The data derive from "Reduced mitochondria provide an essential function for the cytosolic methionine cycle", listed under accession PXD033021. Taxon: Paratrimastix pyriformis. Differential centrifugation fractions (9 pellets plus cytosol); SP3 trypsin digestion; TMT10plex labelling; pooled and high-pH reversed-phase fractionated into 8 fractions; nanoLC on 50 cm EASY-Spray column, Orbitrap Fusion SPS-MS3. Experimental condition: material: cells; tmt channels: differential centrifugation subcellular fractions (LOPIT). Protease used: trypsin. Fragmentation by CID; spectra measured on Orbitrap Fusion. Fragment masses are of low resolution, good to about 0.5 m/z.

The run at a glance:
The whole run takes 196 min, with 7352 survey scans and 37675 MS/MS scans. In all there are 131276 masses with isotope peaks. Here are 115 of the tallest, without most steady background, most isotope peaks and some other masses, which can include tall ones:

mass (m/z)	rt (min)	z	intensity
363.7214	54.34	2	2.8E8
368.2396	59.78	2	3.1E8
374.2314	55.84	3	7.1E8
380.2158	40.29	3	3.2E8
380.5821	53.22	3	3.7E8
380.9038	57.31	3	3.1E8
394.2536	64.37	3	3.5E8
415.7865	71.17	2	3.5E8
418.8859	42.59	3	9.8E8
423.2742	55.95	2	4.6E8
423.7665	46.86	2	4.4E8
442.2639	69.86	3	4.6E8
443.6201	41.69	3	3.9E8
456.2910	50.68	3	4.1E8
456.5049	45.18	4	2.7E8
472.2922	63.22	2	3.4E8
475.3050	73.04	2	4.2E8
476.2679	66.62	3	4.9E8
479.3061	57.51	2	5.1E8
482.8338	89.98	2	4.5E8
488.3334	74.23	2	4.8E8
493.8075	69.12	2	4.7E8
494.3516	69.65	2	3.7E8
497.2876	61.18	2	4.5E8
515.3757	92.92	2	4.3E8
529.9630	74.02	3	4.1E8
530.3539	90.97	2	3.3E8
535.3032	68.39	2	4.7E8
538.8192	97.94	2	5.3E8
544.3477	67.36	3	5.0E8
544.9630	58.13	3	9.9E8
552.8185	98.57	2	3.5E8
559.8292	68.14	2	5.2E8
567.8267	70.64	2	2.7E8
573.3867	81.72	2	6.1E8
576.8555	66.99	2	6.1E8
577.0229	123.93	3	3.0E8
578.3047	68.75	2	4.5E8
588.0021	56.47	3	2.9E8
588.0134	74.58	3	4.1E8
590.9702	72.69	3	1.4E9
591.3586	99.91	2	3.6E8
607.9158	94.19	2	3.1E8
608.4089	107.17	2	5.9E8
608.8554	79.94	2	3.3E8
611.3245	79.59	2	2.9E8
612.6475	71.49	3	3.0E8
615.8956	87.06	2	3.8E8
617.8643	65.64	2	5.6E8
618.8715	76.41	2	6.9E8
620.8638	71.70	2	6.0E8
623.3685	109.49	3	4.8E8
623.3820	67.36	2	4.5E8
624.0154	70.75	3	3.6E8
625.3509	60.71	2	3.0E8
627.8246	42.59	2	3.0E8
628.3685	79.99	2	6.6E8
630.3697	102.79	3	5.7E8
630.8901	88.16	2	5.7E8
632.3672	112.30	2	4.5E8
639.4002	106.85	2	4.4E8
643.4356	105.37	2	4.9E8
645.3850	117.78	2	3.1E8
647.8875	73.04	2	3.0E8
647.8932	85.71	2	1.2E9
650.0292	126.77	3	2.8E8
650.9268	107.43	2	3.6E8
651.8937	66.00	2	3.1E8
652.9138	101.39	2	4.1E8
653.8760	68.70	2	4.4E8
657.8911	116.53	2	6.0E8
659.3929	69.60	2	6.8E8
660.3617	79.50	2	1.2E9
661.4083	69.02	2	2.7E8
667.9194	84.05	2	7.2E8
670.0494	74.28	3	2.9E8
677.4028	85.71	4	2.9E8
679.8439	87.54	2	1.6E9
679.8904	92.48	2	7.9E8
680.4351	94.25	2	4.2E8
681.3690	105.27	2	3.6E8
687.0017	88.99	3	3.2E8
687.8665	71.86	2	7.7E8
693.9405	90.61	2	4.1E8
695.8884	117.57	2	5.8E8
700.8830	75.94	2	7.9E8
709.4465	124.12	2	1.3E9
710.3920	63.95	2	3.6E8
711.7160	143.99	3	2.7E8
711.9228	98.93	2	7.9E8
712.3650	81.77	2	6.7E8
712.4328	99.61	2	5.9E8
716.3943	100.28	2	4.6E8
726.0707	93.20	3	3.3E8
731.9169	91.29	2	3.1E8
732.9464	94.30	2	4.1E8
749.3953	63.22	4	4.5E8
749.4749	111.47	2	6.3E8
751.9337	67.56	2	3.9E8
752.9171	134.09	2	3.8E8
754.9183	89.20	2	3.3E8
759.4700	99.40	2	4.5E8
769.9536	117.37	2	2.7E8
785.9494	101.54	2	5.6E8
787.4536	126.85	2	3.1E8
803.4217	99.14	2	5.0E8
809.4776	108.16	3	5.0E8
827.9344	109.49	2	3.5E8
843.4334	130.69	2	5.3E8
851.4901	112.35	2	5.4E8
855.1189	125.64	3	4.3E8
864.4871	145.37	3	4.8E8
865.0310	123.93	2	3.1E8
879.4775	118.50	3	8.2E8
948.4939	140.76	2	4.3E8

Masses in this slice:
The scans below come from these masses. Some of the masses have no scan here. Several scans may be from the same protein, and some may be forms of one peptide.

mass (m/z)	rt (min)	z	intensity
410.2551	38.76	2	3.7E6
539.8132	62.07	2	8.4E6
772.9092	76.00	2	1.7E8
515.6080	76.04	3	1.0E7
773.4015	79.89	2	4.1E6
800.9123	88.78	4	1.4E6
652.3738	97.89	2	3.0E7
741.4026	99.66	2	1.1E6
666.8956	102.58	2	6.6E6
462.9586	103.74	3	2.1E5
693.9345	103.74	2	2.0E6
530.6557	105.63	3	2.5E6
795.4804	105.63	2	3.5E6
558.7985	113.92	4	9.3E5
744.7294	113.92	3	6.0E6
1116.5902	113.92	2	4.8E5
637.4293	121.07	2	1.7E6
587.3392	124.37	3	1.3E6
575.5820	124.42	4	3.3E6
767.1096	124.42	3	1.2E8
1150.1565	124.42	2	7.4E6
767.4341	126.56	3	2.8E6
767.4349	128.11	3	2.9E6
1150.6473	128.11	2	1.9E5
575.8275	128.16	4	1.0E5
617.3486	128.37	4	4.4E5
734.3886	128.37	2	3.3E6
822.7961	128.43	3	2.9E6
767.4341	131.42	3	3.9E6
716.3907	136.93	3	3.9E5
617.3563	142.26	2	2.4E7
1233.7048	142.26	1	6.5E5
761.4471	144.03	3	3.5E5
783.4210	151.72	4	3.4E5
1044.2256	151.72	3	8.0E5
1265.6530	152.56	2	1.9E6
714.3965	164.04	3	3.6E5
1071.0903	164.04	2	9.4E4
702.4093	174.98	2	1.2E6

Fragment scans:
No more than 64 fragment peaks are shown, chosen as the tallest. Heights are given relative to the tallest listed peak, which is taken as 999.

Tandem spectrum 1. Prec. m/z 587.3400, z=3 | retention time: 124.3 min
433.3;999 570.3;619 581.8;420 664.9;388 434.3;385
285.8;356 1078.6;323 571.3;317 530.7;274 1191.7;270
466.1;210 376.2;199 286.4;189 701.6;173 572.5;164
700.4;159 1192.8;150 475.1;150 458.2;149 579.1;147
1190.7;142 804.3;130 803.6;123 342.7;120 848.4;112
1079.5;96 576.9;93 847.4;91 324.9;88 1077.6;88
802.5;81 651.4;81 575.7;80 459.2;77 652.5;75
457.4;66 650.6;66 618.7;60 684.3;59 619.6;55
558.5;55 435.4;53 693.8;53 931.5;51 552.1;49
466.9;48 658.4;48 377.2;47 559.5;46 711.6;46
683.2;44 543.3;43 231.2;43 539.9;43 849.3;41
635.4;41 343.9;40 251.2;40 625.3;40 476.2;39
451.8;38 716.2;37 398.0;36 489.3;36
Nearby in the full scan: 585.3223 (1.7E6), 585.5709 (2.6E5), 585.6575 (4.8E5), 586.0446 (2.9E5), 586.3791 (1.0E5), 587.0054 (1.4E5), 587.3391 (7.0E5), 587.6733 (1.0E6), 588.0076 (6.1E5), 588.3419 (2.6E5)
Peak labels: 376.2: y(1); 433.3: y(2); 570.3: y(3); 285.8: y(3)(2+); 342.7: y(4)(2+); 457.4: y(6)(2+); 530.7: y(7)(2+); 458.2: b(2); 700.4: b(4); 847.4: b(5); 475.1: b(6)(2+); 1077.6: b(7); 1190.7: b(8); 931.5: b(6)-NH3; 377.2: y(1)+i; 434.3: y(2)+i
Possible peptides:
#1 [TMT6plex]-LDQ[Deamidated]LFTELHGK[TMT6plex] (favoured)
Source protein: Large subunit ribosomal protein LP2 (PAPYR_6855, A0ABQ8UFR8), if the peptide is right

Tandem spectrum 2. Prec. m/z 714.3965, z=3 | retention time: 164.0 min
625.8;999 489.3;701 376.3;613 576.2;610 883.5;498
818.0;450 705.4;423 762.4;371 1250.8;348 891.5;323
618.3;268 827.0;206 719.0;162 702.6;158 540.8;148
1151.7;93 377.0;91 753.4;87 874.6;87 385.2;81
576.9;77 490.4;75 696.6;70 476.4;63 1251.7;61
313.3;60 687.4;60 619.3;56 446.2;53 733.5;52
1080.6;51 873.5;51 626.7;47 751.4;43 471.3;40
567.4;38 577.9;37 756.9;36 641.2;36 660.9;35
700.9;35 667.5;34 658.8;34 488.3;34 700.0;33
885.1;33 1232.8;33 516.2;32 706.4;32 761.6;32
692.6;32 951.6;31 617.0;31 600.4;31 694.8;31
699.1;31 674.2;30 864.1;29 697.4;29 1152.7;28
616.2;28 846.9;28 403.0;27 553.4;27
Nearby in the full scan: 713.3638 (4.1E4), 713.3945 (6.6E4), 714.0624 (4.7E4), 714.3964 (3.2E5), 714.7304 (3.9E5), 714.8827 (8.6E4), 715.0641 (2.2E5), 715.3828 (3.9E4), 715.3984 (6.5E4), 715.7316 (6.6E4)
Peak labels: 376.3: y(1); 489.3: y(2); 618.3: y(3); 705.4: y(4); 891.5: y(5); 761.6: y(11)(2+); 751.4: b(5); 951.6: b(7); 1080.6: b(8); 540.8: b(8)(2+); 1151.7: b(9); 576.2: b(9)(2+); 1250.8: b(10); 625.8: b(10)(2+); 719.0: b(11)(2+); 762.4: b(12)(2+); 827.0: b(13)(2+); 471.3: y(2)-H2O; 600.4: y(3)-H2O; 873.5: y(5)-H2O; 733.5: b(5)-H2O; 753.4: b(12)-H2O(2+); 818.0: b(13)-H2O(2+); 490.4: y(2)+i; 619.3: y(3)+i; 706.4: y(4)+i; 1152.7: b(9)+i; 1251.7: b(10)+i
Possible peptides:
#1 [TMT6plex]-FVGSMSLEAVWSELK[TMT6plex] (secure)
Source protein: adenosine deaminase (PAPYR_4924, A0ABQ8UL16)

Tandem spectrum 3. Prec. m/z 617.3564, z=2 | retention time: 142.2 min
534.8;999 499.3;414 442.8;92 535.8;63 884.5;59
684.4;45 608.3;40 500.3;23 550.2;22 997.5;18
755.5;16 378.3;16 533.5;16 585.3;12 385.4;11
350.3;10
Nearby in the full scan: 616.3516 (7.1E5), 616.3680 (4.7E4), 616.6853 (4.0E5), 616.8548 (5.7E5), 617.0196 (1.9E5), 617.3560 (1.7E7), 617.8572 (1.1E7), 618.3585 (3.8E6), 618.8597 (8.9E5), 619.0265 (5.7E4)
Peak labels: 550.2: y(5); 585.3: b(4); 684.4: b(5); 884.5: b(7); 442.8: b(7)(2+); 997.5: b(8); 608.3: p-H2O(2+)
Possible peptides:
#1 [TMT6plex]-NAVAVAELAF (probable)
Source protein: Phosphoglycerate dehydrogenase (PAPYR_6384, A0ABQ8UHT1)

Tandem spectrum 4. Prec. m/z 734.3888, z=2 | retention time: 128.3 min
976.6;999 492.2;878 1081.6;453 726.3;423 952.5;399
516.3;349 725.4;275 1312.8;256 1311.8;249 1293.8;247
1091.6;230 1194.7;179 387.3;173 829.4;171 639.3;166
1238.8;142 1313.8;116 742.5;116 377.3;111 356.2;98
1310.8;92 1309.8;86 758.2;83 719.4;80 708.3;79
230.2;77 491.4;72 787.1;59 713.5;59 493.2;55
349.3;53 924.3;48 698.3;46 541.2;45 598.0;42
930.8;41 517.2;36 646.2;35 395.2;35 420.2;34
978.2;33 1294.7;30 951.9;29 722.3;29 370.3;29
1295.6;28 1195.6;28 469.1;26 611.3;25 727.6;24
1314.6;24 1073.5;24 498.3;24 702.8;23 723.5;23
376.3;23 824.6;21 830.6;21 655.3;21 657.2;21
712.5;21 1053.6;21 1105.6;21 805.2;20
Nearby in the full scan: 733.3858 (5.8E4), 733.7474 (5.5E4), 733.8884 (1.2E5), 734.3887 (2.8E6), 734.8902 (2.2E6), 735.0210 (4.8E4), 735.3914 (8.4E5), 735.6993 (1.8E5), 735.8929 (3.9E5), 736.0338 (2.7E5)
Peak labels: 387.3: y(3); 516.3: y(4); 742.5: y(6); 829.4: y(7); 976.6: y(8); 1091.6: y(9); 377.3: b(1); 492.2: b(2); 639.3: b(3); 726.3: b(4); 952.5: b(6); 1081.6: b(7); 1194.7: b(8); 1293.8: b(9); 370.3: y(3)-NH3; 498.3: y(4)-H2O; 1073.5: y(9)-H2O; 708.3: b(4)-H2O; 349.3: a(1); 611.3: a(3); 698.3: a(4); 1053.6: a(7); 493.2: b(2)+i; 517.2: y(4)+i; 830.6: y(7)+i; 1195.6: b(8)+i; 1294.7: b(9)+i
Possible peptides:
#1 [TMT6plex]-FDFSPEELVR (secure)
Source protein: adenosine deaminase (PAPYR_4924, A0ABQ8UL16)

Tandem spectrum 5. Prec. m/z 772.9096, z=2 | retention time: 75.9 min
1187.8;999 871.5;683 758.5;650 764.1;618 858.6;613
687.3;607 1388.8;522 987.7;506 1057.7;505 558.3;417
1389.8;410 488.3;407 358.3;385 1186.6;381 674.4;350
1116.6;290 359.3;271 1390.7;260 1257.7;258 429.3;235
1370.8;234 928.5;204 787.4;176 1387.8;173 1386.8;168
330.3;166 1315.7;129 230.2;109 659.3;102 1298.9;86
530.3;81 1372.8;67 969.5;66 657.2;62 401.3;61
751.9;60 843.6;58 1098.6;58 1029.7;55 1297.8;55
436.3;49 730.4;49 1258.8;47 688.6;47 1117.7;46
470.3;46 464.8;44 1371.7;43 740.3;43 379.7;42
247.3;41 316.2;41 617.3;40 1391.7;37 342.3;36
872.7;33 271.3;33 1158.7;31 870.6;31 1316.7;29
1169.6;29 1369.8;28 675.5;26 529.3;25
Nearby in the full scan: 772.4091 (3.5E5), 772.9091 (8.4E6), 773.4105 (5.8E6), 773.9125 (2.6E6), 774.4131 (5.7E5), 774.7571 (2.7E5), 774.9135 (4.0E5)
Peak labels: 359.3: y(3); 488.3: y(4); 617.3: y(5); 674.4: y(6); 787.4: y(7); 858.6: y(8); 987.7: y(9); 1116.6: y(10); 1187.8: y(11); 358.3: b(1); 429.3: b(2); 558.3: b(3); 687.3: b(4); 758.5: b(5); 871.5: b(6); 928.5: b(7); 1057.7: b(8); 1186.6: b(9); 1257.7: b(10); 1370.8: b(11); 271.3: y(2)-NH3; 342.3: y(3)-NH3; 470.3: y(4)-H2O; 969.5: y(9)-H2O; 1098.6: y(10)-H2O; 740.3: b(5)-H2O; 330.3: a(1); 401.3: a(2); 530.3: a(3); 659.3: a(4); 730.4: a(5); 843.6: a(6); 1029.7: a(8); 1158.7: a(9); 764.1: p-H2O(2+); 675.5: y(6)+i; 1117.7: y(10)+i; 1258.8: b(10)+i; 1371.7: b(11)+i
Possible peptides:
#1 [TMT6plex]-QAEEAIGEEALR (secure)
Source protein: Phosphoglycerate dehydrogenase (PAPYR_6384, A0ABQ8UHT1)

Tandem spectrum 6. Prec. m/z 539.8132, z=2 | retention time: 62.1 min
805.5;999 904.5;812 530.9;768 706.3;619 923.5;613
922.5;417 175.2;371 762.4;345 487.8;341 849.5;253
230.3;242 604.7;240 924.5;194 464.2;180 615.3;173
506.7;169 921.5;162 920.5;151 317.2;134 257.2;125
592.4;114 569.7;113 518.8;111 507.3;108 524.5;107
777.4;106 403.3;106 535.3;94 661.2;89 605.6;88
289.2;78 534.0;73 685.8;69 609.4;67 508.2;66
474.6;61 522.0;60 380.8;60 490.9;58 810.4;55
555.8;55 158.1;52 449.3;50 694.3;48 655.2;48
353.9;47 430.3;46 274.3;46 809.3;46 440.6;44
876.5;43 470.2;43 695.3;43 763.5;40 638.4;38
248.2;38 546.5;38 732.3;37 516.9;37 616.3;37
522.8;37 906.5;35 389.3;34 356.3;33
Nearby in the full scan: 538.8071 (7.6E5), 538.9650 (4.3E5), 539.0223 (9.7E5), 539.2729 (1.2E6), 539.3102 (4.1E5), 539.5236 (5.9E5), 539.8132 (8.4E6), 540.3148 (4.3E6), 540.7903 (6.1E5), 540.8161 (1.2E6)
Peak labels: 175.2: y(1); 274.3: y(2); 615.3: y(6); 762.4: y(7); 317.2: b(1); 464.2: b(2); 535.3: b(3); 592.4: b(4); 706.3: b(5); 805.5: b(6); 904.5: b(7); 158.1: y(1)-NH3; 257.2: y(2)-NH3; 356.3: y(3)-NH3; 470.2: y(4)-NH3; 289.2: a(1); 507.3: a(3); 876.5: a(7); 530.9: p-H2O(2+); 616.3: y(6)+i; 763.5: y(7)+i
Possible peptides:
#1 [TMT6plex]-SFAGNVVR (probable)
Source protein: adenosine deaminase (PAPYR_4924, A0ABQ8UL16)

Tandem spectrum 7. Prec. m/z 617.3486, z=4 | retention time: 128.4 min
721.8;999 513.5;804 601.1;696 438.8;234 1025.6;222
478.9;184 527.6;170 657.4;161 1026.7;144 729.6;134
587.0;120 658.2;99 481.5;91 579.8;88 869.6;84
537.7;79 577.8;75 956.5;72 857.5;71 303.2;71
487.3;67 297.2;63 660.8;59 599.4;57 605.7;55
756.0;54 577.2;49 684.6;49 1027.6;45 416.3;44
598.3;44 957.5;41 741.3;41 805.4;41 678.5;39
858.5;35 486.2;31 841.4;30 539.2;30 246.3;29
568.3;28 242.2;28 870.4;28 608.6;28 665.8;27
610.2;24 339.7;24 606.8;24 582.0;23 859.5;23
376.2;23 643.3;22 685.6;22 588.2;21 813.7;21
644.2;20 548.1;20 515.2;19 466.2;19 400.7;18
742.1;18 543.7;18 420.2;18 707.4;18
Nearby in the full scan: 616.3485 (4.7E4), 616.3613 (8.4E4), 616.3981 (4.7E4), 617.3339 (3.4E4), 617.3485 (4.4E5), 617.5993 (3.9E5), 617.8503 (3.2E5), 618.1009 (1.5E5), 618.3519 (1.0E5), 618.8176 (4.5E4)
Peak labels: 246.3: y(2); 303.2: y(3); 416.3: y(4); 487.3: y(5); 729.6: y(7); 857.5: y(8); 513.5: y(10)(2+); 756.0: y(14)(2+); 466.2: b(2); 678.5: b(4); 339.7: b(4)(2+); 956.5: b(6); 478.9: b(6)(2+); 527.6: b(7)(2+); 601.1: b(8)(2+); 657.4: b(9)(2+); 721.8: b(10)(2+); 869.6: b(13)(2+); 598.3: y(6)-H2O; 1025.6: y(10) or a(7); 858.5: y(8)+i; 957.5: b(6)+i
Possible peptides:
#1 [TMT6plex]-HVIVYDPFLQPAQIEAIGAR (secure)
Source protein: Phosphoglycerate dehydrogenase (PAPYR_6384, A0ABQ8UHT1)

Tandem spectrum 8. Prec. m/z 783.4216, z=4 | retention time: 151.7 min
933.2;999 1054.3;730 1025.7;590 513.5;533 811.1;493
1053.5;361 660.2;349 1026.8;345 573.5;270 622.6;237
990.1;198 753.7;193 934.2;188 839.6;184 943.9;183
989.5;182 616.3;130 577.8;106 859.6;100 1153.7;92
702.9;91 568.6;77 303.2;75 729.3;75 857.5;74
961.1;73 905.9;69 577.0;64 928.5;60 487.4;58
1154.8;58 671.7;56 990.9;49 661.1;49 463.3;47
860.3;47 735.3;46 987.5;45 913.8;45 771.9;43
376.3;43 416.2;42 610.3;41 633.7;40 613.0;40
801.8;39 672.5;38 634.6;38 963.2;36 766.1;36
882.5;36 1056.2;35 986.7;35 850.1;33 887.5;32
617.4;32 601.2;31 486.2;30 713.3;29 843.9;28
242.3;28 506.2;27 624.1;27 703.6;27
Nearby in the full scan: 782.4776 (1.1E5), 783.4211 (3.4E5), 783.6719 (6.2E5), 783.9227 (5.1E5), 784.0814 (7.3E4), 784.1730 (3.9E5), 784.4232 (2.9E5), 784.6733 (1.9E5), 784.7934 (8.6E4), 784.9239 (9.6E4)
Against scan 7, the neutral mass is about 664.29 Da heavier. The peaks in common include that scan's y(3), y(4), y(5), y(8) and y(10)(2+). Moved by the same mass, divided by the ion's charge: scan 7's b(6)(2+) to 811.1 (b(12)(2+) here), b(7)(2+) to 859.6 (b(13)(2+) here), b(8)(2+) to 933.2 (b(14)(2+) here), b(9)(2+) to 989.5 (b(15)(2+) here), b(10)(2+) to 1053.5 (b(16)(2+) here).
Peak labels: 303.2: y(3); 416.2: y(4); 487.4: y(5); 616.3: y(6); 857.5: y(8); 928.5: y(9); 1025.7: y(10); 513.5: y(10)(2+); 1153.7: y(11); 577.8: y(11)(2+); 622.6: b(9)(2+); 753.7: b(11)(2+); 811.1: b(12)(2+); 859.6: b(13)(2+); 933.2: b(14)(2+); 989.5: b(15)(2+); 1053.5: b(16)(2+); 839.6: y(8)-H2O; 617.4: y(6)+i; 1026.8: y(10)+i; 1154.8: y(11)+i
Possible peptides:
#1 [TMT6plex]-AIAFDM[Oxidation]HVIVYDPFLQPAQIEAIGAR (secure)
Source protein: Phosphoglycerate dehydrogenase (PAPYR_6384, A0ABQ8UHT1)

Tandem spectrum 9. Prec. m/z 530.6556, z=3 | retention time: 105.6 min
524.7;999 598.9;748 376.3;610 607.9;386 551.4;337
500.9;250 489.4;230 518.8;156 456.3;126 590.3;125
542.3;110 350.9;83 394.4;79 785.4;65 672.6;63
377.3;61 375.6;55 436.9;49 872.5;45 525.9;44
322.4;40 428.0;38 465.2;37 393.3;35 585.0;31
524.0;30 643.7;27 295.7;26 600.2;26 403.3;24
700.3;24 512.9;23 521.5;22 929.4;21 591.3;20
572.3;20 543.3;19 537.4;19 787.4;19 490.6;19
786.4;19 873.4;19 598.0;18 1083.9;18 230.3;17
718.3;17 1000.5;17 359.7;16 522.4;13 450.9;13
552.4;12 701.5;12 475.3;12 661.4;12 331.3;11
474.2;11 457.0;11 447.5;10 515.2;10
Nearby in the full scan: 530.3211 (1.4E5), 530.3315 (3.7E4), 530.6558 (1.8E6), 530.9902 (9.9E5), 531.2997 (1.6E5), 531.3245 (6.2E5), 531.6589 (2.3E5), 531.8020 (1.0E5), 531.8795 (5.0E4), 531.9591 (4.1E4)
Peak labels: 376.3: y(1); 489.4: y(2); 590.3: y(3); 295.7: y(3)(2+); 403.3: y(6)(2+); 785.4: b(5); 393.3: b(5)(2+); 872.5: b(6); 436.9: b(6)(2+); 929.4: b(7); 465.2: b(7)(2+); 500.9: b(8)(2+); 551.4: b(9)(2+); 607.9: b(10)(2+); 350.9: y(5)-H2O(2+); 394.4: y(6)-H2O(2+); 456.3: b(7)-H2O(2+); 542.3: b(9)-H2O(2+); 598.9: b(10)-H2O(2+); 377.3: y(1)+i; 490.6: y(2)+i; 591.3: y(3)+i; 786.4: b(5)+i; 873.4: b(6)+i
Possible peptides:
#1 [TMT6plex]-VVDELSGATLK[TMT6plex] (secure)
Source protein: Ribosome biogenesis regulatory protein (PAPYR_9648, A0ABQ8U7W7)

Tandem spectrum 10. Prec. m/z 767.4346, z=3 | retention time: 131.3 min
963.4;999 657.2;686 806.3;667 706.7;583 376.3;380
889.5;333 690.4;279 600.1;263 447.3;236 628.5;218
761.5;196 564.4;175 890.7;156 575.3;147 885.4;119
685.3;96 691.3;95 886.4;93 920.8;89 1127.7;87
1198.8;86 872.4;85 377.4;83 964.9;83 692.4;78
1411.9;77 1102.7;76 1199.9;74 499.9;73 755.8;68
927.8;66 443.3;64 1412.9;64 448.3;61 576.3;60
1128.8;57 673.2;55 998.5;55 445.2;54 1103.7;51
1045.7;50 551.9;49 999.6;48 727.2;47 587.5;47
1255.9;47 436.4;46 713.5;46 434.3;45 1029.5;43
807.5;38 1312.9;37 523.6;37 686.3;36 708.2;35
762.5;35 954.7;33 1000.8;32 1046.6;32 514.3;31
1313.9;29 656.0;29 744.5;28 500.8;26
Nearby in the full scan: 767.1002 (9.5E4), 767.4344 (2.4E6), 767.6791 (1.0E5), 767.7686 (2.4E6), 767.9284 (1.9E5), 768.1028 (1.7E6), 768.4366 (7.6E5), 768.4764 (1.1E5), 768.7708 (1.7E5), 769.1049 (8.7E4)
Peak labels: 376.3: y(1); 447.3: y(2); 575.3: y(3); 690.4: y(4); 761.5: y(5); 889.5: y(6); 1045.7: y(8); 1102.7: y(9); 551.9: y(9)(2+); 587.5: y(10)(2+); 685.3: b(4); 885.4: b(6); 998.5: b(7); 1127.7: b(8); 564.4: b(8)(2+); 1198.8: b(9); 600.1: b(9)(2+); 1255.9: b(10); 628.5: b(10)(2+); 1312.9: b(11); 657.2: b(11)(2+); 1411.9: b(12); 706.7: b(12)(2+); 806.3: b(14)(2+); 963.4: b(17)(2+); 377.4: y(1)+i; 448.3: y(2)+i; 576.3: y(3)+i; 686.3: b(4)+i; 691.3: y(4)+i; 762.5: y(5)+i; 890.7: y(6)+i; 1046.6: y(8)+i; 1103.7: y(9)+i; 1128.8: b(8)+i; 1199.9: b(9)+i; 1313.9: b(11)+i; 1412.9: b(12)+i
Possible peptides:
#1 [TMT6plex]-ENVISILQ[Deamidated]AGGVQADQAK[TMT6plex] (favoured)
#2 [TMT6plex]-EN[Deamidated]VISILQAGGVQADQAK[TMT6plex] (outside chance)
Source protein: Large subunit ribosomal protein LP2 (PAPYR_6855, A0ABQ8UFR8)

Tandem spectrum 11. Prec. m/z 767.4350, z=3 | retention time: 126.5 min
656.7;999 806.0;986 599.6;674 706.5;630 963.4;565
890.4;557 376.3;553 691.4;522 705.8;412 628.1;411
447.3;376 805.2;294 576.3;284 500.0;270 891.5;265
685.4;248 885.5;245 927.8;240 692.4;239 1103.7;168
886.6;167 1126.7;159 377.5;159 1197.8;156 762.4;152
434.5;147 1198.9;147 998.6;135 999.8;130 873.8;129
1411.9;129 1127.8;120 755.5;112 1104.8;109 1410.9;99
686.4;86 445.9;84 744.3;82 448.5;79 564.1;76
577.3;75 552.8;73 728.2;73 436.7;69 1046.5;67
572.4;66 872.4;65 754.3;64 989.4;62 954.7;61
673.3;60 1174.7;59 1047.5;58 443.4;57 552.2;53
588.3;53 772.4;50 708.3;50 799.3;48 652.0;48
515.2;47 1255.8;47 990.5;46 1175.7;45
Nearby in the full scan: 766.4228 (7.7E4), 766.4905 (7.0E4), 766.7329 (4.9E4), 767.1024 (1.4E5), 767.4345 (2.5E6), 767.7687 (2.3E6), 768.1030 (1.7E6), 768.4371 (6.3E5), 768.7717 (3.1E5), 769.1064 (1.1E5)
Peak labels: 376.3: y(1); 447.3: y(2); 576.3: y(3); 691.4: y(4); 762.4: y(5); 890.4: y(6); 445.9: y(6)(2+); 989.4: y(7); 1046.5: y(8); 1103.7: y(9); 552.2: y(9)(2+); 1174.7: y(10); 652.0: y(11)(2+); 708.3: y(12)(2+); 572.4: b(3); 685.4: b(4); 772.4: b(5); 885.5: b(6); 998.6: b(7); 500.0: b(7)(2+); 1126.7: b(8); 1197.8: b(9); 599.6: b(9)(2+); 628.1: b(10)(2+); 656.7: b(11)(2+); 1410.9: b(12); 705.8: b(12)(2+); 927.8: b(16)(2+); 963.4: b(17)(2+); 673.3: y(4)-H2O; 872.4: y(6)-H2O; 754.3: b(5)-H2O; 744.3: y(5)-H2O or a(5); 377.5: y(1)+i; 448.5: y(2)+i; 577.3: y(3)+i; 686.4: b(4)+i; 692.4: y(4)+i; 886.6: b(6)+i; 891.5: y(6)+i; 990.5: y(7)+i; 1104.8: y(9)+i; 1127.8: b(8)+i; 1175.7: y(10)+i; 1198.9: b(9)+i
Possible peptides:
#1 [TMT6plex]-ENVISILQAGGVQADQ[Deamidated]AK[TMT6plex] (secure)
Source protein: Large subunit ribosomal protein LP2 (PAPYR_6855, A0ABQ8UFR8)

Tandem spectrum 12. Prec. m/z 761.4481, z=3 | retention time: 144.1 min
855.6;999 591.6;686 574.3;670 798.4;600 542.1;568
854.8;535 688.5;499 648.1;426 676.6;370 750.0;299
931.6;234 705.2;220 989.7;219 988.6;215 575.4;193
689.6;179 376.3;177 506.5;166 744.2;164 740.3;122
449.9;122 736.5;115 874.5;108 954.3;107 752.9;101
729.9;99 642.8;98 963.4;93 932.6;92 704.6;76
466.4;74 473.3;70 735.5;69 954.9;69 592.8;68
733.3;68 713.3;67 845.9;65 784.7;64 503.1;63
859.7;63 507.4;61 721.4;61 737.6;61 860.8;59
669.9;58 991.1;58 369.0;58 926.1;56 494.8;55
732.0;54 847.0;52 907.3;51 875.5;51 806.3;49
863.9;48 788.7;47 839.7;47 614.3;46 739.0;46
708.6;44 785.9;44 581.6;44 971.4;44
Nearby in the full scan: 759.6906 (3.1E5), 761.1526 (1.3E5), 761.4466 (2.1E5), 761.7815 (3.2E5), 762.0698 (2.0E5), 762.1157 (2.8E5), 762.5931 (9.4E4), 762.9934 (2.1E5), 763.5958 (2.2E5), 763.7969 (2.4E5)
Peak labels: 376.3: y(1); 574.3: y(3); 688.5: y(4); 874.5: y(6); 931.6: y(7); 988.6: y(8); 494.8: y(8)(2+); 449.9: b(6)(2+); 506.5: b(7)(2+); 542.1: b(8)(2+); 591.6: b(9)(2+); 648.1: b(10)(2+); 676.6: b(11)(2+); 705.2: b(12)(2+); 798.4: b(14)(2+); 854.8: b(15)(2+); 954.3: b(17)(2+); 575.4: y(3)+i; 689.6: y(4)+i; 875.5: y(6)+i; 932.6: y(7)+i
Possible peptides:
#1 [TMT6plex]-HIAAYLLAVLGGN[Deamidated]ANPTK[TMT6plex] (favoured)
#2 [TMT6plex]-HIAAYLLAVLGGNAN[Deamidated]PTK[TMT6plex] (outside chance)
Source protein: Large subunit ribosomal protein LP2 (PAPYR_6855, A0ABQ8UFR8)

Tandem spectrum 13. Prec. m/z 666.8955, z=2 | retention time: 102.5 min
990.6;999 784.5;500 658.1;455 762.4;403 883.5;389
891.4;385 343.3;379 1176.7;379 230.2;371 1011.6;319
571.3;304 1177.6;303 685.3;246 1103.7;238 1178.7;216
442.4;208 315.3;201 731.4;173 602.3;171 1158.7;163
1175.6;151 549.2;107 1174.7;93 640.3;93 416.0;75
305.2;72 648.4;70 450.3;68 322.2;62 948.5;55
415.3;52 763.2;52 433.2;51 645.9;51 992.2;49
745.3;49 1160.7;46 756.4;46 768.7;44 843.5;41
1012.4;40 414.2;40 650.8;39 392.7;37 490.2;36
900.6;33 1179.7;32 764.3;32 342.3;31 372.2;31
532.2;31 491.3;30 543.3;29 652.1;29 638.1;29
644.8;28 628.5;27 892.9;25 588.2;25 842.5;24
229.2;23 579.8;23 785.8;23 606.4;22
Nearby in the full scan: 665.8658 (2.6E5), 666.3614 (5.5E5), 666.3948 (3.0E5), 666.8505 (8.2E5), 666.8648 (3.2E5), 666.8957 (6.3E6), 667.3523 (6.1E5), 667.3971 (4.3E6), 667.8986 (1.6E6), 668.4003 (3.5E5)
Peak labels: 322.2: y(2); 450.3: y(3); 549.2: y(4); 648.4: y(5); 762.4: y(6); 891.4: y(7); 990.6: y(8); 343.3: b(1); 442.4: b(2); 571.3: b(3); 685.3: b(4); 784.5: b(5); 883.5: b(6); 1011.6: b(7); 1158.7: b(8); 305.2: y(2)-NH3; 433.2: y(3)-NH3; 532.2: y(4)-NH3; 745.3: y(6)-NH3; 315.3: a(1); 414.2: a(2); 543.3: a(3); 756.4: a(5); 658.1: p-H2O(2+); 763.2: y(6)+i; 1012.4: b(7)+i
Possible peptides:
#1 [TMT6plex]-IVENVVQFR (secure)
Source protein: Phosphoglycerate dehydrogenase (PAPYR_6384, A0ABQ8UHT1)

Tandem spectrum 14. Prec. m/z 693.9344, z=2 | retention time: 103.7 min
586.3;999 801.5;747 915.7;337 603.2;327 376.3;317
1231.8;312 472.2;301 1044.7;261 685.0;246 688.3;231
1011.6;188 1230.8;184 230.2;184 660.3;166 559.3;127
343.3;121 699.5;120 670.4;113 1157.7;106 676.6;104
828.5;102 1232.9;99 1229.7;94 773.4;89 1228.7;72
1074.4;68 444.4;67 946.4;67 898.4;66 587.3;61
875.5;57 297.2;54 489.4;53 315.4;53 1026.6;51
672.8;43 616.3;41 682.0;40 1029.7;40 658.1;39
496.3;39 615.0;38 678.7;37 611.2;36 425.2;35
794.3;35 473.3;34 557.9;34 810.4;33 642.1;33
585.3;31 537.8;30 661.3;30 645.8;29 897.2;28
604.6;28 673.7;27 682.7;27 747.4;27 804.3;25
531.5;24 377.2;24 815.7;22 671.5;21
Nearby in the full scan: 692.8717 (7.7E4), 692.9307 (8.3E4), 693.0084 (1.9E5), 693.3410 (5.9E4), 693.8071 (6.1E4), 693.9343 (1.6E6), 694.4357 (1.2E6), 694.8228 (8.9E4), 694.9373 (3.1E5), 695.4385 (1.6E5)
Peak labels: 376.3: y(1); 489.4: y(2); 586.3: y(3); 699.5: y(4); 828.5: y(5); 915.7: y(6); 1044.7: y(7); 343.3: b(1); 472.2: b(2); 559.3: b(3); 688.3: b(4); 801.5: b(5); 898.4: b(6); 1011.6: b(7); 1026.6: y(7)-H2O; 670.4: b(4)-H2O; 315.4: a(1); 444.4: a(2); 531.5: a(3); 660.3: a(4); 773.4: a(5); 685.0: p-H2O(2+); 377.2: y(1)+i; 473.3: b(2)+i; 587.3: y(3)+i; 671.5: b(4)-H2O+i
Possible peptides:
#1 [TMT6plex]-LESELPIK[TMT6plex] (secure)
Source protein: adenosine deaminase (PAPYR_4924, A0ABQ8UL16)

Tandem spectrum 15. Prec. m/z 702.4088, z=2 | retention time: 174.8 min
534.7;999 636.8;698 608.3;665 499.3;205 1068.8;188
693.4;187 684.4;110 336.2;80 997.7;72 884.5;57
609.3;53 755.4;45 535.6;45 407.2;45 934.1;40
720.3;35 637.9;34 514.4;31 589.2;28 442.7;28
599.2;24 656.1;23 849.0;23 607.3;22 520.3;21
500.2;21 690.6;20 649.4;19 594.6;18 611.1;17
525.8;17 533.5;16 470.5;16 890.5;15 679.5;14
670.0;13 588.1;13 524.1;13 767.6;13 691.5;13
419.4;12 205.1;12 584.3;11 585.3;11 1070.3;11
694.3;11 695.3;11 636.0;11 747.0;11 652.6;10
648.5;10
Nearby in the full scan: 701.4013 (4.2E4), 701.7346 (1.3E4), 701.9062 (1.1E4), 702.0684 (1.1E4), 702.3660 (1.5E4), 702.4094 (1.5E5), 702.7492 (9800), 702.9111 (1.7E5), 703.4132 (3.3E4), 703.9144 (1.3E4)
Relative to scan 3, this peptide measures about 170.10 Da heavier. The peaks in common include scan 3's b(5), b(7) and b(8). Moved by the same mass: scan 3's b(4) to 755.4 (b(6) here), y(5) to 720.3 (y(7) here).
Peak labels: 336.2: y(3); 407.2: y(4); 520.3: y(5); 720.3: y(7); 514.4: b(3); 684.4: b(5); 755.4: b(6); 884.5: b(7); 997.7: b(8); 1068.8: b(9); 693.4: p-H2O(2+)
Possible peptides:
#1 [TMT6plex]-NAVAVAELAFGL (secure)
Source protein: Phosphoglycerate dehydrogenase (PAPYR_6384, A0ABQ8UHT1)

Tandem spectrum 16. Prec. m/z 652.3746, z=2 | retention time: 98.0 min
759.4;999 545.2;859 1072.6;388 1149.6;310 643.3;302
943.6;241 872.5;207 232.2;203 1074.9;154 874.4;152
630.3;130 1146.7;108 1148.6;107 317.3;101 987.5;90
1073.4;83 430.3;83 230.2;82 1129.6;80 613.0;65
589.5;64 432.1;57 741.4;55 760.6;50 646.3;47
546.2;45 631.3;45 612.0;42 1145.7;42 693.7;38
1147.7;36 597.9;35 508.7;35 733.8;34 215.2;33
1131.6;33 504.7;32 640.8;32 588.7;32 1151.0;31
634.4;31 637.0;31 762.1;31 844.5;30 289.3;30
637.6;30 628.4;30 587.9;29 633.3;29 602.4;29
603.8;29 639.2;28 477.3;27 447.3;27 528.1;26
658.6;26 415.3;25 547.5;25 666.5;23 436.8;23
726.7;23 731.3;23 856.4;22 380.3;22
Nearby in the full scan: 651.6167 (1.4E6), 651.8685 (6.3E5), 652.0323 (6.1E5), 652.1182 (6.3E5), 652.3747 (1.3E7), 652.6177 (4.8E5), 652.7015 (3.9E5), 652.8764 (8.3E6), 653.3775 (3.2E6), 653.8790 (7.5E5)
Peak labels: 232.2: y(2); 432.1: y(4); 759.4: y(7); 874.4: y(8); 987.5: y(9); 317.3: b(1); 430.3: b(2); 646.3: b(4); 872.5: b(6); 943.6: b(7); 1072.6: b(8); 1129.6: b(9); 856.4: y(8)-H2O; 628.4: b(4)-H2O; 289.3: a(1); 844.5: a(6); 545.2: y(5) or b(3); 643.3: p-H2O(2+); 760.6: y(7)+i
Possible peptides:
#1 [TMT6plex]-SIDTILAEGR (secure)
Source protein: Large subunit ribosomal protein LP2 (PAPYR_6855, A0ABQ8UFR8)

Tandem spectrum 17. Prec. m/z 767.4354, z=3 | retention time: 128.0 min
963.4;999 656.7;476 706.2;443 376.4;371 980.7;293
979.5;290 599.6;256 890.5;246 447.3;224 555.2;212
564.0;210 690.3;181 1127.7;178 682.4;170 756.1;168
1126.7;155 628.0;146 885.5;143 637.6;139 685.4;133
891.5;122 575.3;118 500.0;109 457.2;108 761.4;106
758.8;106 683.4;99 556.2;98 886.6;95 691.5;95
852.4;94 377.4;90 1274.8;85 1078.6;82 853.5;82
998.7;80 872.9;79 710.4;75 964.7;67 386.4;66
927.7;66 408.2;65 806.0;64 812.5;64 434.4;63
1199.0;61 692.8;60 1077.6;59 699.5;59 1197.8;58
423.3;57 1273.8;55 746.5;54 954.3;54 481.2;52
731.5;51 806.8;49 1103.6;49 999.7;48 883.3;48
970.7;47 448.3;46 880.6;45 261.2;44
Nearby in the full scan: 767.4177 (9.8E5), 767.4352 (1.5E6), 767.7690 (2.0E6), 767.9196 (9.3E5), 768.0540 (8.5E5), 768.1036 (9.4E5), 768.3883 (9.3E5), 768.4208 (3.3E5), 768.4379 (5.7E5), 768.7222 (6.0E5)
Same precursor as scan 11, but 2 min later. A modification may sit on another residue here, which would move the fragments between the two sites. Recurring here: that scan's b(11)(2+), b(12)(2+), b(16)(2+), b(17)(2+), y(1), y(2), y(6) and y(9).
Peak labels: 376.4: y(1); 447.3: y(2); 575.3: y(3); 690.3: y(4); 761.4: y(5); 890.5: y(6); 1103.6: y(9); 685.4: b(4); 885.5: b(6); 998.7: b(7); 500.0: b(7)(2+); 1126.7: b(8); 564.0: b(8)(2+); 1197.8: b(9); 599.6: b(9)(2+); 628.0: b(10)(2+); 656.7: b(11)(2+); 706.2: b(12)(2+); 806.0: b(14)(2+); 927.7: b(16)(2+); 963.4: b(17)(2+); 699.5: y(12)-H2O(2+); 756.1: y(13)-H2O(2+); 970.7: a(7); 377.4: y(1)+i; 448.3: y(2)+i; 691.5: y(4)+i; 886.6: b(6)+i; 891.5: y(6)+i; 999.7: b(7)+i
Possible peptides:
#1 [TMT6plex]-ENVISILQAGGVQ[Deamidated]ADQAK[TMT6plex] (secure)
Source protein: Large subunit ribosomal protein LP2 (PAPYR_6855, A0ABQ8UFR8)

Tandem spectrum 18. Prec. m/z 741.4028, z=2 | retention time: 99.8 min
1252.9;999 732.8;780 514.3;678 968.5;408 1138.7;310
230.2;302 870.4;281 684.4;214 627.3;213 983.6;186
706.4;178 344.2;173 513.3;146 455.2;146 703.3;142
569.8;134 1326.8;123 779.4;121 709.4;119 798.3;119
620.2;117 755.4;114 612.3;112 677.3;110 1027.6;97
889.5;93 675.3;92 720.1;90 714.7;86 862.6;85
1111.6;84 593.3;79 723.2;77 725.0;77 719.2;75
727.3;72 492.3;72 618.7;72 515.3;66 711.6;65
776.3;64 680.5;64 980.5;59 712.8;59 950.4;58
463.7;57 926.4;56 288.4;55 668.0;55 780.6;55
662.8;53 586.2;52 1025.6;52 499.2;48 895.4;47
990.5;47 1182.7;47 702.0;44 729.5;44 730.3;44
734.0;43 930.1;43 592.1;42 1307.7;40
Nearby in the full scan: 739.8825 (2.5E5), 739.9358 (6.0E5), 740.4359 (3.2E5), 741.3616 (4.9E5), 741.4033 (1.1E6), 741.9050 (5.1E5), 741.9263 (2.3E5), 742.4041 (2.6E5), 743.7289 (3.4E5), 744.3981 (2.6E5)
Peak labels: 514.3: y(4); 684.4: y(6); 755.4: y(7); 870.4: y(8); 983.6: y(9); 492.3: y(9)(2+); 1111.6: y(10); 1182.7: y(11); 499.2: b(5); 612.3: b(6); 727.3: b(7); 798.3: b(8); 968.5: b(10); 1307.7: b(13); 709.4: b(7)-H2O; 950.4: b(10)-H2O; 627.3: y(5) or y(12)(2+); 732.8: p-H2O(2+); 515.3: y(4)+i
Possible peptides:
#1 VEAAQLDAGLPELR (secure)
Source protein: Phosphoglycerate dehydrogenase (PAPYR_6384, A0ABQ8UHT1)

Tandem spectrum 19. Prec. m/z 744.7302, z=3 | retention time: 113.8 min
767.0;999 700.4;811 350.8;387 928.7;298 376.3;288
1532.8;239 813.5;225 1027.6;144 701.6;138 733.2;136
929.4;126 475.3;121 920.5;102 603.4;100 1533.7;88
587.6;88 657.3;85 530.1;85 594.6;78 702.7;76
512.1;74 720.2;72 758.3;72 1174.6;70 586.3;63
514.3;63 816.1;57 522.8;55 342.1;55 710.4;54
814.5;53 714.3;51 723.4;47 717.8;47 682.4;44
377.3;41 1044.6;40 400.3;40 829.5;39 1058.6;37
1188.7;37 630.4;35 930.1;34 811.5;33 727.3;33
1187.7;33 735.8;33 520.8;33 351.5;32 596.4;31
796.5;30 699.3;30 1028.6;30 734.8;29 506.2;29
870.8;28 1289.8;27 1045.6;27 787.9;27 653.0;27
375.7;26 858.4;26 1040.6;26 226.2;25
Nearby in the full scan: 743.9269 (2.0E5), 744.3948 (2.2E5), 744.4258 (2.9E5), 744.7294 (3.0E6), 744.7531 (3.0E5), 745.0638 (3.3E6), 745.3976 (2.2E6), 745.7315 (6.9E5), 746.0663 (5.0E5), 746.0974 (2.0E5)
Peak labels: 376.3: y(1); 475.3: y(2); 603.4: y(3); 700.4: y(4); 350.8: y(4)(2+); 829.5: y(5); 1058.6: y(7); 530.1: y(7)(2+); 653.0: y(9)(2+); 710.4: y(10)(2+); 400.3: b(2); 657.3: b(4); 714.3: b(5); 813.5: b(6); 1027.6: b(8); 514.3: b(8)(2+); 1174.6: b(9); 587.6: b(9)(2+); 1289.8: b(10); 1532.8: b(12); 767.0: b(12)(2+); 929.4: b(15)(2+); 682.4: y(4)-H2O; 811.5: y(5)-H2O; 1040.6: y(7)-H2O; 377.3: y(1)+i; 701.6: y(4)+i; 814.5: b(6)+i; 1028.6: b(8)+i; 1533.7: b(12)+i
Possible peptides:
#1 [TMT6plex]-GIWAGVDVM[Oxidation]DNEPQVK[TMT6plex] (secure)
Source protein: Phosphoglycerate dehydrogenase (PAPYR_6384, A0ABQ8UHT1)

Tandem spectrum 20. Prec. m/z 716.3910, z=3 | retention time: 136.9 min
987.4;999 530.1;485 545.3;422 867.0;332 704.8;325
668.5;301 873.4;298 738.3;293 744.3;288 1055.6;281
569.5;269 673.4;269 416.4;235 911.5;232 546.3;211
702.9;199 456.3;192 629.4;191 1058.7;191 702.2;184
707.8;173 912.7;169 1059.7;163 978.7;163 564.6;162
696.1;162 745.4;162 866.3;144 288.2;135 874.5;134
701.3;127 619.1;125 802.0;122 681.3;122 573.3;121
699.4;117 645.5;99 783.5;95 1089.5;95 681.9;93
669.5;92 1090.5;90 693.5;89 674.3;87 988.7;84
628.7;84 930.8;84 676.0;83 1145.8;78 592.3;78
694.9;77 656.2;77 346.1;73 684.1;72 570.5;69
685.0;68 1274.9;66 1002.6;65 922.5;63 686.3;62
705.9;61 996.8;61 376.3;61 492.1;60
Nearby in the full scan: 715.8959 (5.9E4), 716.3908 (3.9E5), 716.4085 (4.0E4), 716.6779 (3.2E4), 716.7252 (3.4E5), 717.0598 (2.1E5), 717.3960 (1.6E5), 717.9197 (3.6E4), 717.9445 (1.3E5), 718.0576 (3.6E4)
Peak labels: 288.2: y(2); 416.4: y(3); 545.3: y(4); 673.4: y(5); 744.3: y(6); 873.4: y(7); 1002.6: y(8); 1089.5: y(9); 619.1: y(10)(2+); 456.3: b(2); 569.5: b(3); 668.5: b(4); 783.5: b(5); 911.5: b(6); 1058.7: b(7); 530.1: b(7)(2+); 1145.8: b(8); 573.3: b(8)(2+); 1274.9: b(9); 802.0: b(12)(2+); 987.4: b(15)(2+); 693.5: b(10)-H2O(2+); 570.5: b(3)+i; 669.5: b(4)+i; 674.3: y(5)+i; 745.4: y(6)+i; 874.5: y(7)+i; 912.7: b(6)+i; 1059.7: b(7)+i
Possible peptides:
#1 [TMT6plex]-ILIVDQFSQ[Deamidated]EAQEQIR (probable)
#2 [TMT6plex]-ILIVDQFSQEAQ[Deamidated]EQIR (outside chance)
Source protein: Phosphoglycerate dehydrogenase (PAPYR_6384, A0ABQ8UHT1)

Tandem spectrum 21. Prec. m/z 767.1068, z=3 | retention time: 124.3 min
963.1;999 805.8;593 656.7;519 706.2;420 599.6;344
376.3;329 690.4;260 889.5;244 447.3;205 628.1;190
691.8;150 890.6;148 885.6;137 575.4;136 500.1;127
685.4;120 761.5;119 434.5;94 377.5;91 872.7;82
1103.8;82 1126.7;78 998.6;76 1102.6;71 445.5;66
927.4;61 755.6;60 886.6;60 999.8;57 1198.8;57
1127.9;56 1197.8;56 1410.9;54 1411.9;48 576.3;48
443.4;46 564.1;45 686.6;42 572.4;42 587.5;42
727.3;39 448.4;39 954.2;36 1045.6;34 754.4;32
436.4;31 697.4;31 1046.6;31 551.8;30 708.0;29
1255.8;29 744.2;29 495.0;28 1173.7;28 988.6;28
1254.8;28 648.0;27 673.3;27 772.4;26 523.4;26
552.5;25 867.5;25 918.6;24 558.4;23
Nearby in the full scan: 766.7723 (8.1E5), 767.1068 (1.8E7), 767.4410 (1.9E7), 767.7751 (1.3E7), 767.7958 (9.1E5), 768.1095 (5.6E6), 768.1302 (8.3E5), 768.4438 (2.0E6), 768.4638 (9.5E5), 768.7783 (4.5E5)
Against scan 11, this peptide measures about 0.98 Da lighter. Shared peaks include scan 11's b(10)(2+), b(11)(2+), b(12), b(12)(2+), y(1), y(2), y(9)(2+) and y(12)(2+).
Peak labels: 376.3: y(1); 447.3: y(2); 575.4: y(3); 690.4: y(4); 761.5: y(5); 889.5: y(6); 988.6: y(7); 1045.6: y(8); 523.4: y(8)(2+); 1102.6: y(9); 551.8: y(9)(2+); 1173.7: y(10); 587.5: y(10)(2+); 708.0: y(12)(2+); 572.4: b(3); 685.4: b(4); 772.4: b(5); 885.6: b(6); 998.6: b(7); 500.1: b(7)(2+); 1126.7: b(8); 1197.8: b(9); 599.6: b(9)(2+); 1254.8: b(10); 628.1: b(10)(2+); 656.7: b(11)(2+); 1410.9: b(12); 706.2: b(12)(2+); 805.8: b(14)(2+); 558.4: y(3)-NH3; 754.4: b(5)-H2O; 867.5: b(6)-H2O; 448.4: y(2)+i; 576.3: y(3)+i; 686.6: b(4)+i; 886.6: b(6)+i; 890.6: y(6)+i; 999.8: b(7)+i; 1127.9: b(8)+i; 1411.9: b(12)+i
Possible peptides:
#1 [TMT6plex]-ENVISILQAGGVQADQAK[TMT6plex] (secure)
Source protein: Large subunit ribosomal protein LP2 (PAPYR_6855, A0ABQ8UFR8)

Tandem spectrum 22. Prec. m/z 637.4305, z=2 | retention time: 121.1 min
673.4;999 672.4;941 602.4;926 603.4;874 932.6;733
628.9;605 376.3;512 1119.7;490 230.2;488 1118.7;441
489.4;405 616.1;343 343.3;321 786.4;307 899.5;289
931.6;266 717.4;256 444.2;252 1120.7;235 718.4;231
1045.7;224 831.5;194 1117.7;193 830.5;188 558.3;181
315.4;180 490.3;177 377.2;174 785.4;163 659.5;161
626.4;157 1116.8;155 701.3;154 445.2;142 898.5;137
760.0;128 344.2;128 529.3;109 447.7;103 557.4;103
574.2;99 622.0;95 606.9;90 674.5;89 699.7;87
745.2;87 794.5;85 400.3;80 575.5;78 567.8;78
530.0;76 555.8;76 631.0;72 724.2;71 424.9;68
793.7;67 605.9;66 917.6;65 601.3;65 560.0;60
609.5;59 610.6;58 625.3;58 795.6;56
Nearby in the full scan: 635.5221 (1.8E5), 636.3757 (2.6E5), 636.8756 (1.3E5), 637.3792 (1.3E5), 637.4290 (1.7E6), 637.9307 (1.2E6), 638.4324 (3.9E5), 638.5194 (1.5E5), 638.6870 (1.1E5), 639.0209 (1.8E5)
Peak labels: 376.3: y(1); 489.4: y(2); 602.4: y(3); 717.4: y(4); 830.5: y(5); 931.6: y(6); 343.3: b(1); 444.2: b(2); 557.4: b(3); 672.4: b(4); 785.4: b(5); 898.5: b(6); 529.3: a(3); 377.2: y(1)+i; 490.3: y(2)+i
Possible peptides:
#1 [TMT6plex]-LTLDIIK[TMT6plex] (secure)
Source protein: adenosine deaminase (PAPYR_4924, A0ABQ8UL16)

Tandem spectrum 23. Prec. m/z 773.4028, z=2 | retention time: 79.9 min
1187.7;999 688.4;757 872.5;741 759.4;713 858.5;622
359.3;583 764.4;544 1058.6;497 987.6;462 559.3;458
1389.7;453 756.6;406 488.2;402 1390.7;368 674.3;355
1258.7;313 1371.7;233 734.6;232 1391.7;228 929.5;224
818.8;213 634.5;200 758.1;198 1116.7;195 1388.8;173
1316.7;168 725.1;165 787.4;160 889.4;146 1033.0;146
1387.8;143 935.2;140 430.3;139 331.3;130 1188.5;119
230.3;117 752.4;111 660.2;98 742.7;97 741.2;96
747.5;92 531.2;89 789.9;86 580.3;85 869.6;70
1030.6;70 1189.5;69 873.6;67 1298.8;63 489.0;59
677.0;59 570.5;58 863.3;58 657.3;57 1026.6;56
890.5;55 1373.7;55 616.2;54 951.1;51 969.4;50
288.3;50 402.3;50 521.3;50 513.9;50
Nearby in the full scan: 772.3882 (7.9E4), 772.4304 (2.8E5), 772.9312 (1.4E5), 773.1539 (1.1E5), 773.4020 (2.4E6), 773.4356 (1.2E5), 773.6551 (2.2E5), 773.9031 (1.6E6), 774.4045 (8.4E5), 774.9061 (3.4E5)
Compared with scan 5, the neutral mass is about 0.99 Da heavier. Recurring here: that scan's y(4), y(6), y(7), y(8), y(9), y(10) and y(11).
Peak labels: 288.3: y(2); 488.2: y(4); 674.3: y(6); 787.4: y(7); 858.5: y(8); 987.6: y(9); 1116.7: y(10); 1187.7: y(11); 430.3: b(2); 559.3: b(3); 688.4: b(4); 759.4: b(5); 872.5: b(6); 929.5: b(7); 1058.6: b(8); 1258.7: b(10); 1371.7: b(11); 969.4: y(9)-H2O; 331.3: a(1); 402.3: a(2); 531.2: a(3); 1030.6: a(8); 359.3: y(3) or b(1); 764.4: p-H2O(2+); 873.6: b(6)+i; 1188.5: y(11)+i
Possible peptides:
#1 [TMT6plex]-Q[Deamidated]AEEAIGEEALR (secure)
Source protein: Phosphoglycerate dehydrogenase (PAPYR_6384, A0ABQ8UHT1)

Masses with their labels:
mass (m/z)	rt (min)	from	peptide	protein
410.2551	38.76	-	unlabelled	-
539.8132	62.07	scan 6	[TMT6plex]-SFAGNVVR	adenosine deaminase (A0ABQ8UL16)
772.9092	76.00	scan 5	[TMT6plex]-QAEEAIGEEALR	Phosphoglycerate dehydrogenase (A0ABQ8UHT1)
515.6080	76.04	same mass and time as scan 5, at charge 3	[TMT6plex]-QAEEAIGEEALR	Phosphoglycerate dehydrogenase (A0ABQ8UHT1)
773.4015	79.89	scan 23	[TMT6plex]-Q[Deamidated]AEEAIGEEALR	Phosphoglycerate dehydrogenase (A0ABQ8UHT1)
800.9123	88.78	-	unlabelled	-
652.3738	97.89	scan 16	[TMT6plex]-SIDTILAEGR	Large subunit ribosomal protein LP2 (A0ABQ8UFR8)
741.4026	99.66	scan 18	VEAAQLDAGLPELR	Phosphoglycerate dehydrogenase (A0ABQ8UHT1)
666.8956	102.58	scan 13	[TMT6plex]-IVENVVQFR	Phosphoglycerate dehydrogenase (A0ABQ8UHT1)
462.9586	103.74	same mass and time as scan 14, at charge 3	[TMT6plex]-LESELPIK[TMT6plex]	adenosine deaminase (A0ABQ8UL16)
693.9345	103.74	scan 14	[TMT6plex]-LESELPIK[TMT6plex]	adenosine deaminase (A0ABQ8UL16)
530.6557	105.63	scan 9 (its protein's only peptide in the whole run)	[TMT6plex]-VVDELSGATLK[TMT6plex]	Ribosome biogenesis regulatory protein (A0ABQ8U7W7) (rests on one peptide)
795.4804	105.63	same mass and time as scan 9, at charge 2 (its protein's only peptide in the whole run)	[TMT6plex]-VVDELSGATLK[TMT6plex]	Ribosome biogenesis regulatory protein (A0ABQ8U7W7) (rests on one peptide)
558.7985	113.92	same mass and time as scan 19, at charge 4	[TMT6plex]-GIWAGVDVM[Oxidation]DNEPQVK[TMT6plex]	Phosphoglycerate dehydrogenase (A0ABQ8UHT1)
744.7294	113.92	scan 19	[TMT6plex]-GIWAGVDVM[Oxidation]DNEPQVK[TMT6plex]	Phosphoglycerate dehydrogenase (A0ABQ8UHT1)
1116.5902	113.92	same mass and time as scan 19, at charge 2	[TMT6plex]-GIWAGVDVM[Oxidation]DNEPQVK[TMT6plex]	Phosphoglycerate dehydrogenase (A0ABQ8UHT1)
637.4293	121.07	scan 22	[TMT6plex]-LTLDIIK[TMT6plex]	adenosine deaminase (A0ABQ8UL16)
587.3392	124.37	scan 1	[TMT6plex]-LDQ[Deamidated]LFTELHGK[TMT6plex] (uncertain)	Large subunit ribosomal protein LP2 (A0ABQ8UFR8), if the peptide is right
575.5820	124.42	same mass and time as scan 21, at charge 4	[TMT6plex]-ENVISILQAGGVQADQAK[TMT6plex]	Large subunit ribosomal protein LP2 (A0ABQ8UFR8)
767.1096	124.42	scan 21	[TMT6plex]-ENVISILQAGGVQADQAK[TMT6plex]	Large subunit ribosomal protein LP2 (A0ABQ8UFR8)
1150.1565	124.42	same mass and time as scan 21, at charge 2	[TMT6plex]-ENVISILQAGGVQADQAK[TMT6plex]	Large subunit ribosomal protein LP2 (A0ABQ8UFR8)
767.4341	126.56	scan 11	[TMT6plex]-ENVISILQAGGVQADQ[Deamidated]AK[TMT6plex]	Large subunit ribosomal protein LP2 (A0ABQ8UFR8)
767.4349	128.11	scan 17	[TMT6plex]-ENVISILQAGGVQ[Deamidated]ADQAK[TMT6plex]	Large subunit ribosomal protein LP2 (A0ABQ8UFR8)
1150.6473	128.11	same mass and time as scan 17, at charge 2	[TMT6plex]-ENVISILQAGGVQ[Deamidated]ADQAK[TMT6plex]	Large subunit ribosomal protein LP2 (A0ABQ8UFR8)
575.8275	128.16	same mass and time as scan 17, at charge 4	[TMT6plex]-ENVISILQAGGVQ[Deamidated]ADQAK[TMT6plex]	Large subunit ribosomal protein LP2 (A0ABQ8UFR8)
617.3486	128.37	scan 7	[TMT6plex]-HVIVYDPFLQPAQIEAIGAR	Phosphoglycerate dehydrogenase (A0ABQ8UHT1)
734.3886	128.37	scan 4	[TMT6plex]-FDFSPEELVR	adenosine deaminase (A0ABQ8UL16)
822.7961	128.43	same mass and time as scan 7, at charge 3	[TMT6plex]-HVIVYDPFLQPAQIEAIGAR	Phosphoglycerate dehydrogenase (A0ABQ8UHT1)
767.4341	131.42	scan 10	[TMT6plex]-ENVISILQ[Deamidated]AGGVQADQAK[TMT6plex] (site uncertain)	Large subunit ribosomal protein LP2 (A0ABQ8UFR8)
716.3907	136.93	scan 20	[TMT6plex]-ILIVDQFSQ[Deamidated]EAQEQIR (site uncertain)	Phosphoglycerate dehydrogenase (A0ABQ8UHT1)
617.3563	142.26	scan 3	[TMT6plex]-NAVAVAELAF	Phosphoglycerate dehydrogenase (A0ABQ8UHT1)
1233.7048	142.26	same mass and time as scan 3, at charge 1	[TMT6plex]-NAVAVAELAF	Phosphoglycerate dehydrogenase (A0ABQ8UHT1)
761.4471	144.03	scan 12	[TMT6plex]-HIAAYLLAVLGGN[Deamidated]ANPTK[TMT6plex] (site uncertain)	Large subunit ribosomal protein LP2 (A0ABQ8UFR8)
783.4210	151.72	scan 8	[TMT6plex]-AIAFDM[Oxidation]HVIVYDPFLQPAQIEAIGAR	Phosphoglycerate dehydrogenase (A0ABQ8UHT1)
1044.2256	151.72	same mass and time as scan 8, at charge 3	[TMT6plex]-AIAFDM[Oxidation]HVIVYDPFLQPAQIEAIGAR	Phosphoglycerate dehydrogenase (A0ABQ8UHT1)
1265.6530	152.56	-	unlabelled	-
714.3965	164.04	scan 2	[TMT6plex]-FVGSMSLEAVWSELK[TMT6plex]	adenosine deaminase (A0ABQ8UL16)
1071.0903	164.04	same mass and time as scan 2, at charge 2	[TMT6plex]-FVGSMSLEAVWSELK[TMT6plex]	adenosine deaminase (A0ABQ8UL16)
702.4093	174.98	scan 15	[TMT6plex]-NAVAVAELAFGL	Phosphoglycerate dehydrogenase (A0ABQ8UHT1)

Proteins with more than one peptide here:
- Scans 2, 4, 6, 14 and 22: 5 peptides of adenosine deaminase (PAPYR_4924, A0ABQ8UL16). These scans cover residues 14-20, 344-353, 459-473, 571-578 and 706-713 of its 885 residues.
- Scans 3, 5, 7, 8, 13, 15, 18, 19, 20 and 23: 9 peptides of Phosphoglycerate dehydrogenase (PAPYR_6384, A0ABQ8UHT1). These scans cover residues 27-42, 78-91, 122-133, 141-149, 185-210, 275-290 and 316-327 of its 343 residues.
- Scans 10, 11, 12, 16, 17 and 21: 3 peptides of Large subunit ribosomal protein LP2 (PAPYR_6855, A0ABQ8UFR8). These scans cover residues 76-111 and 123-132 of its 185 residues. Scan 1 may belong here too.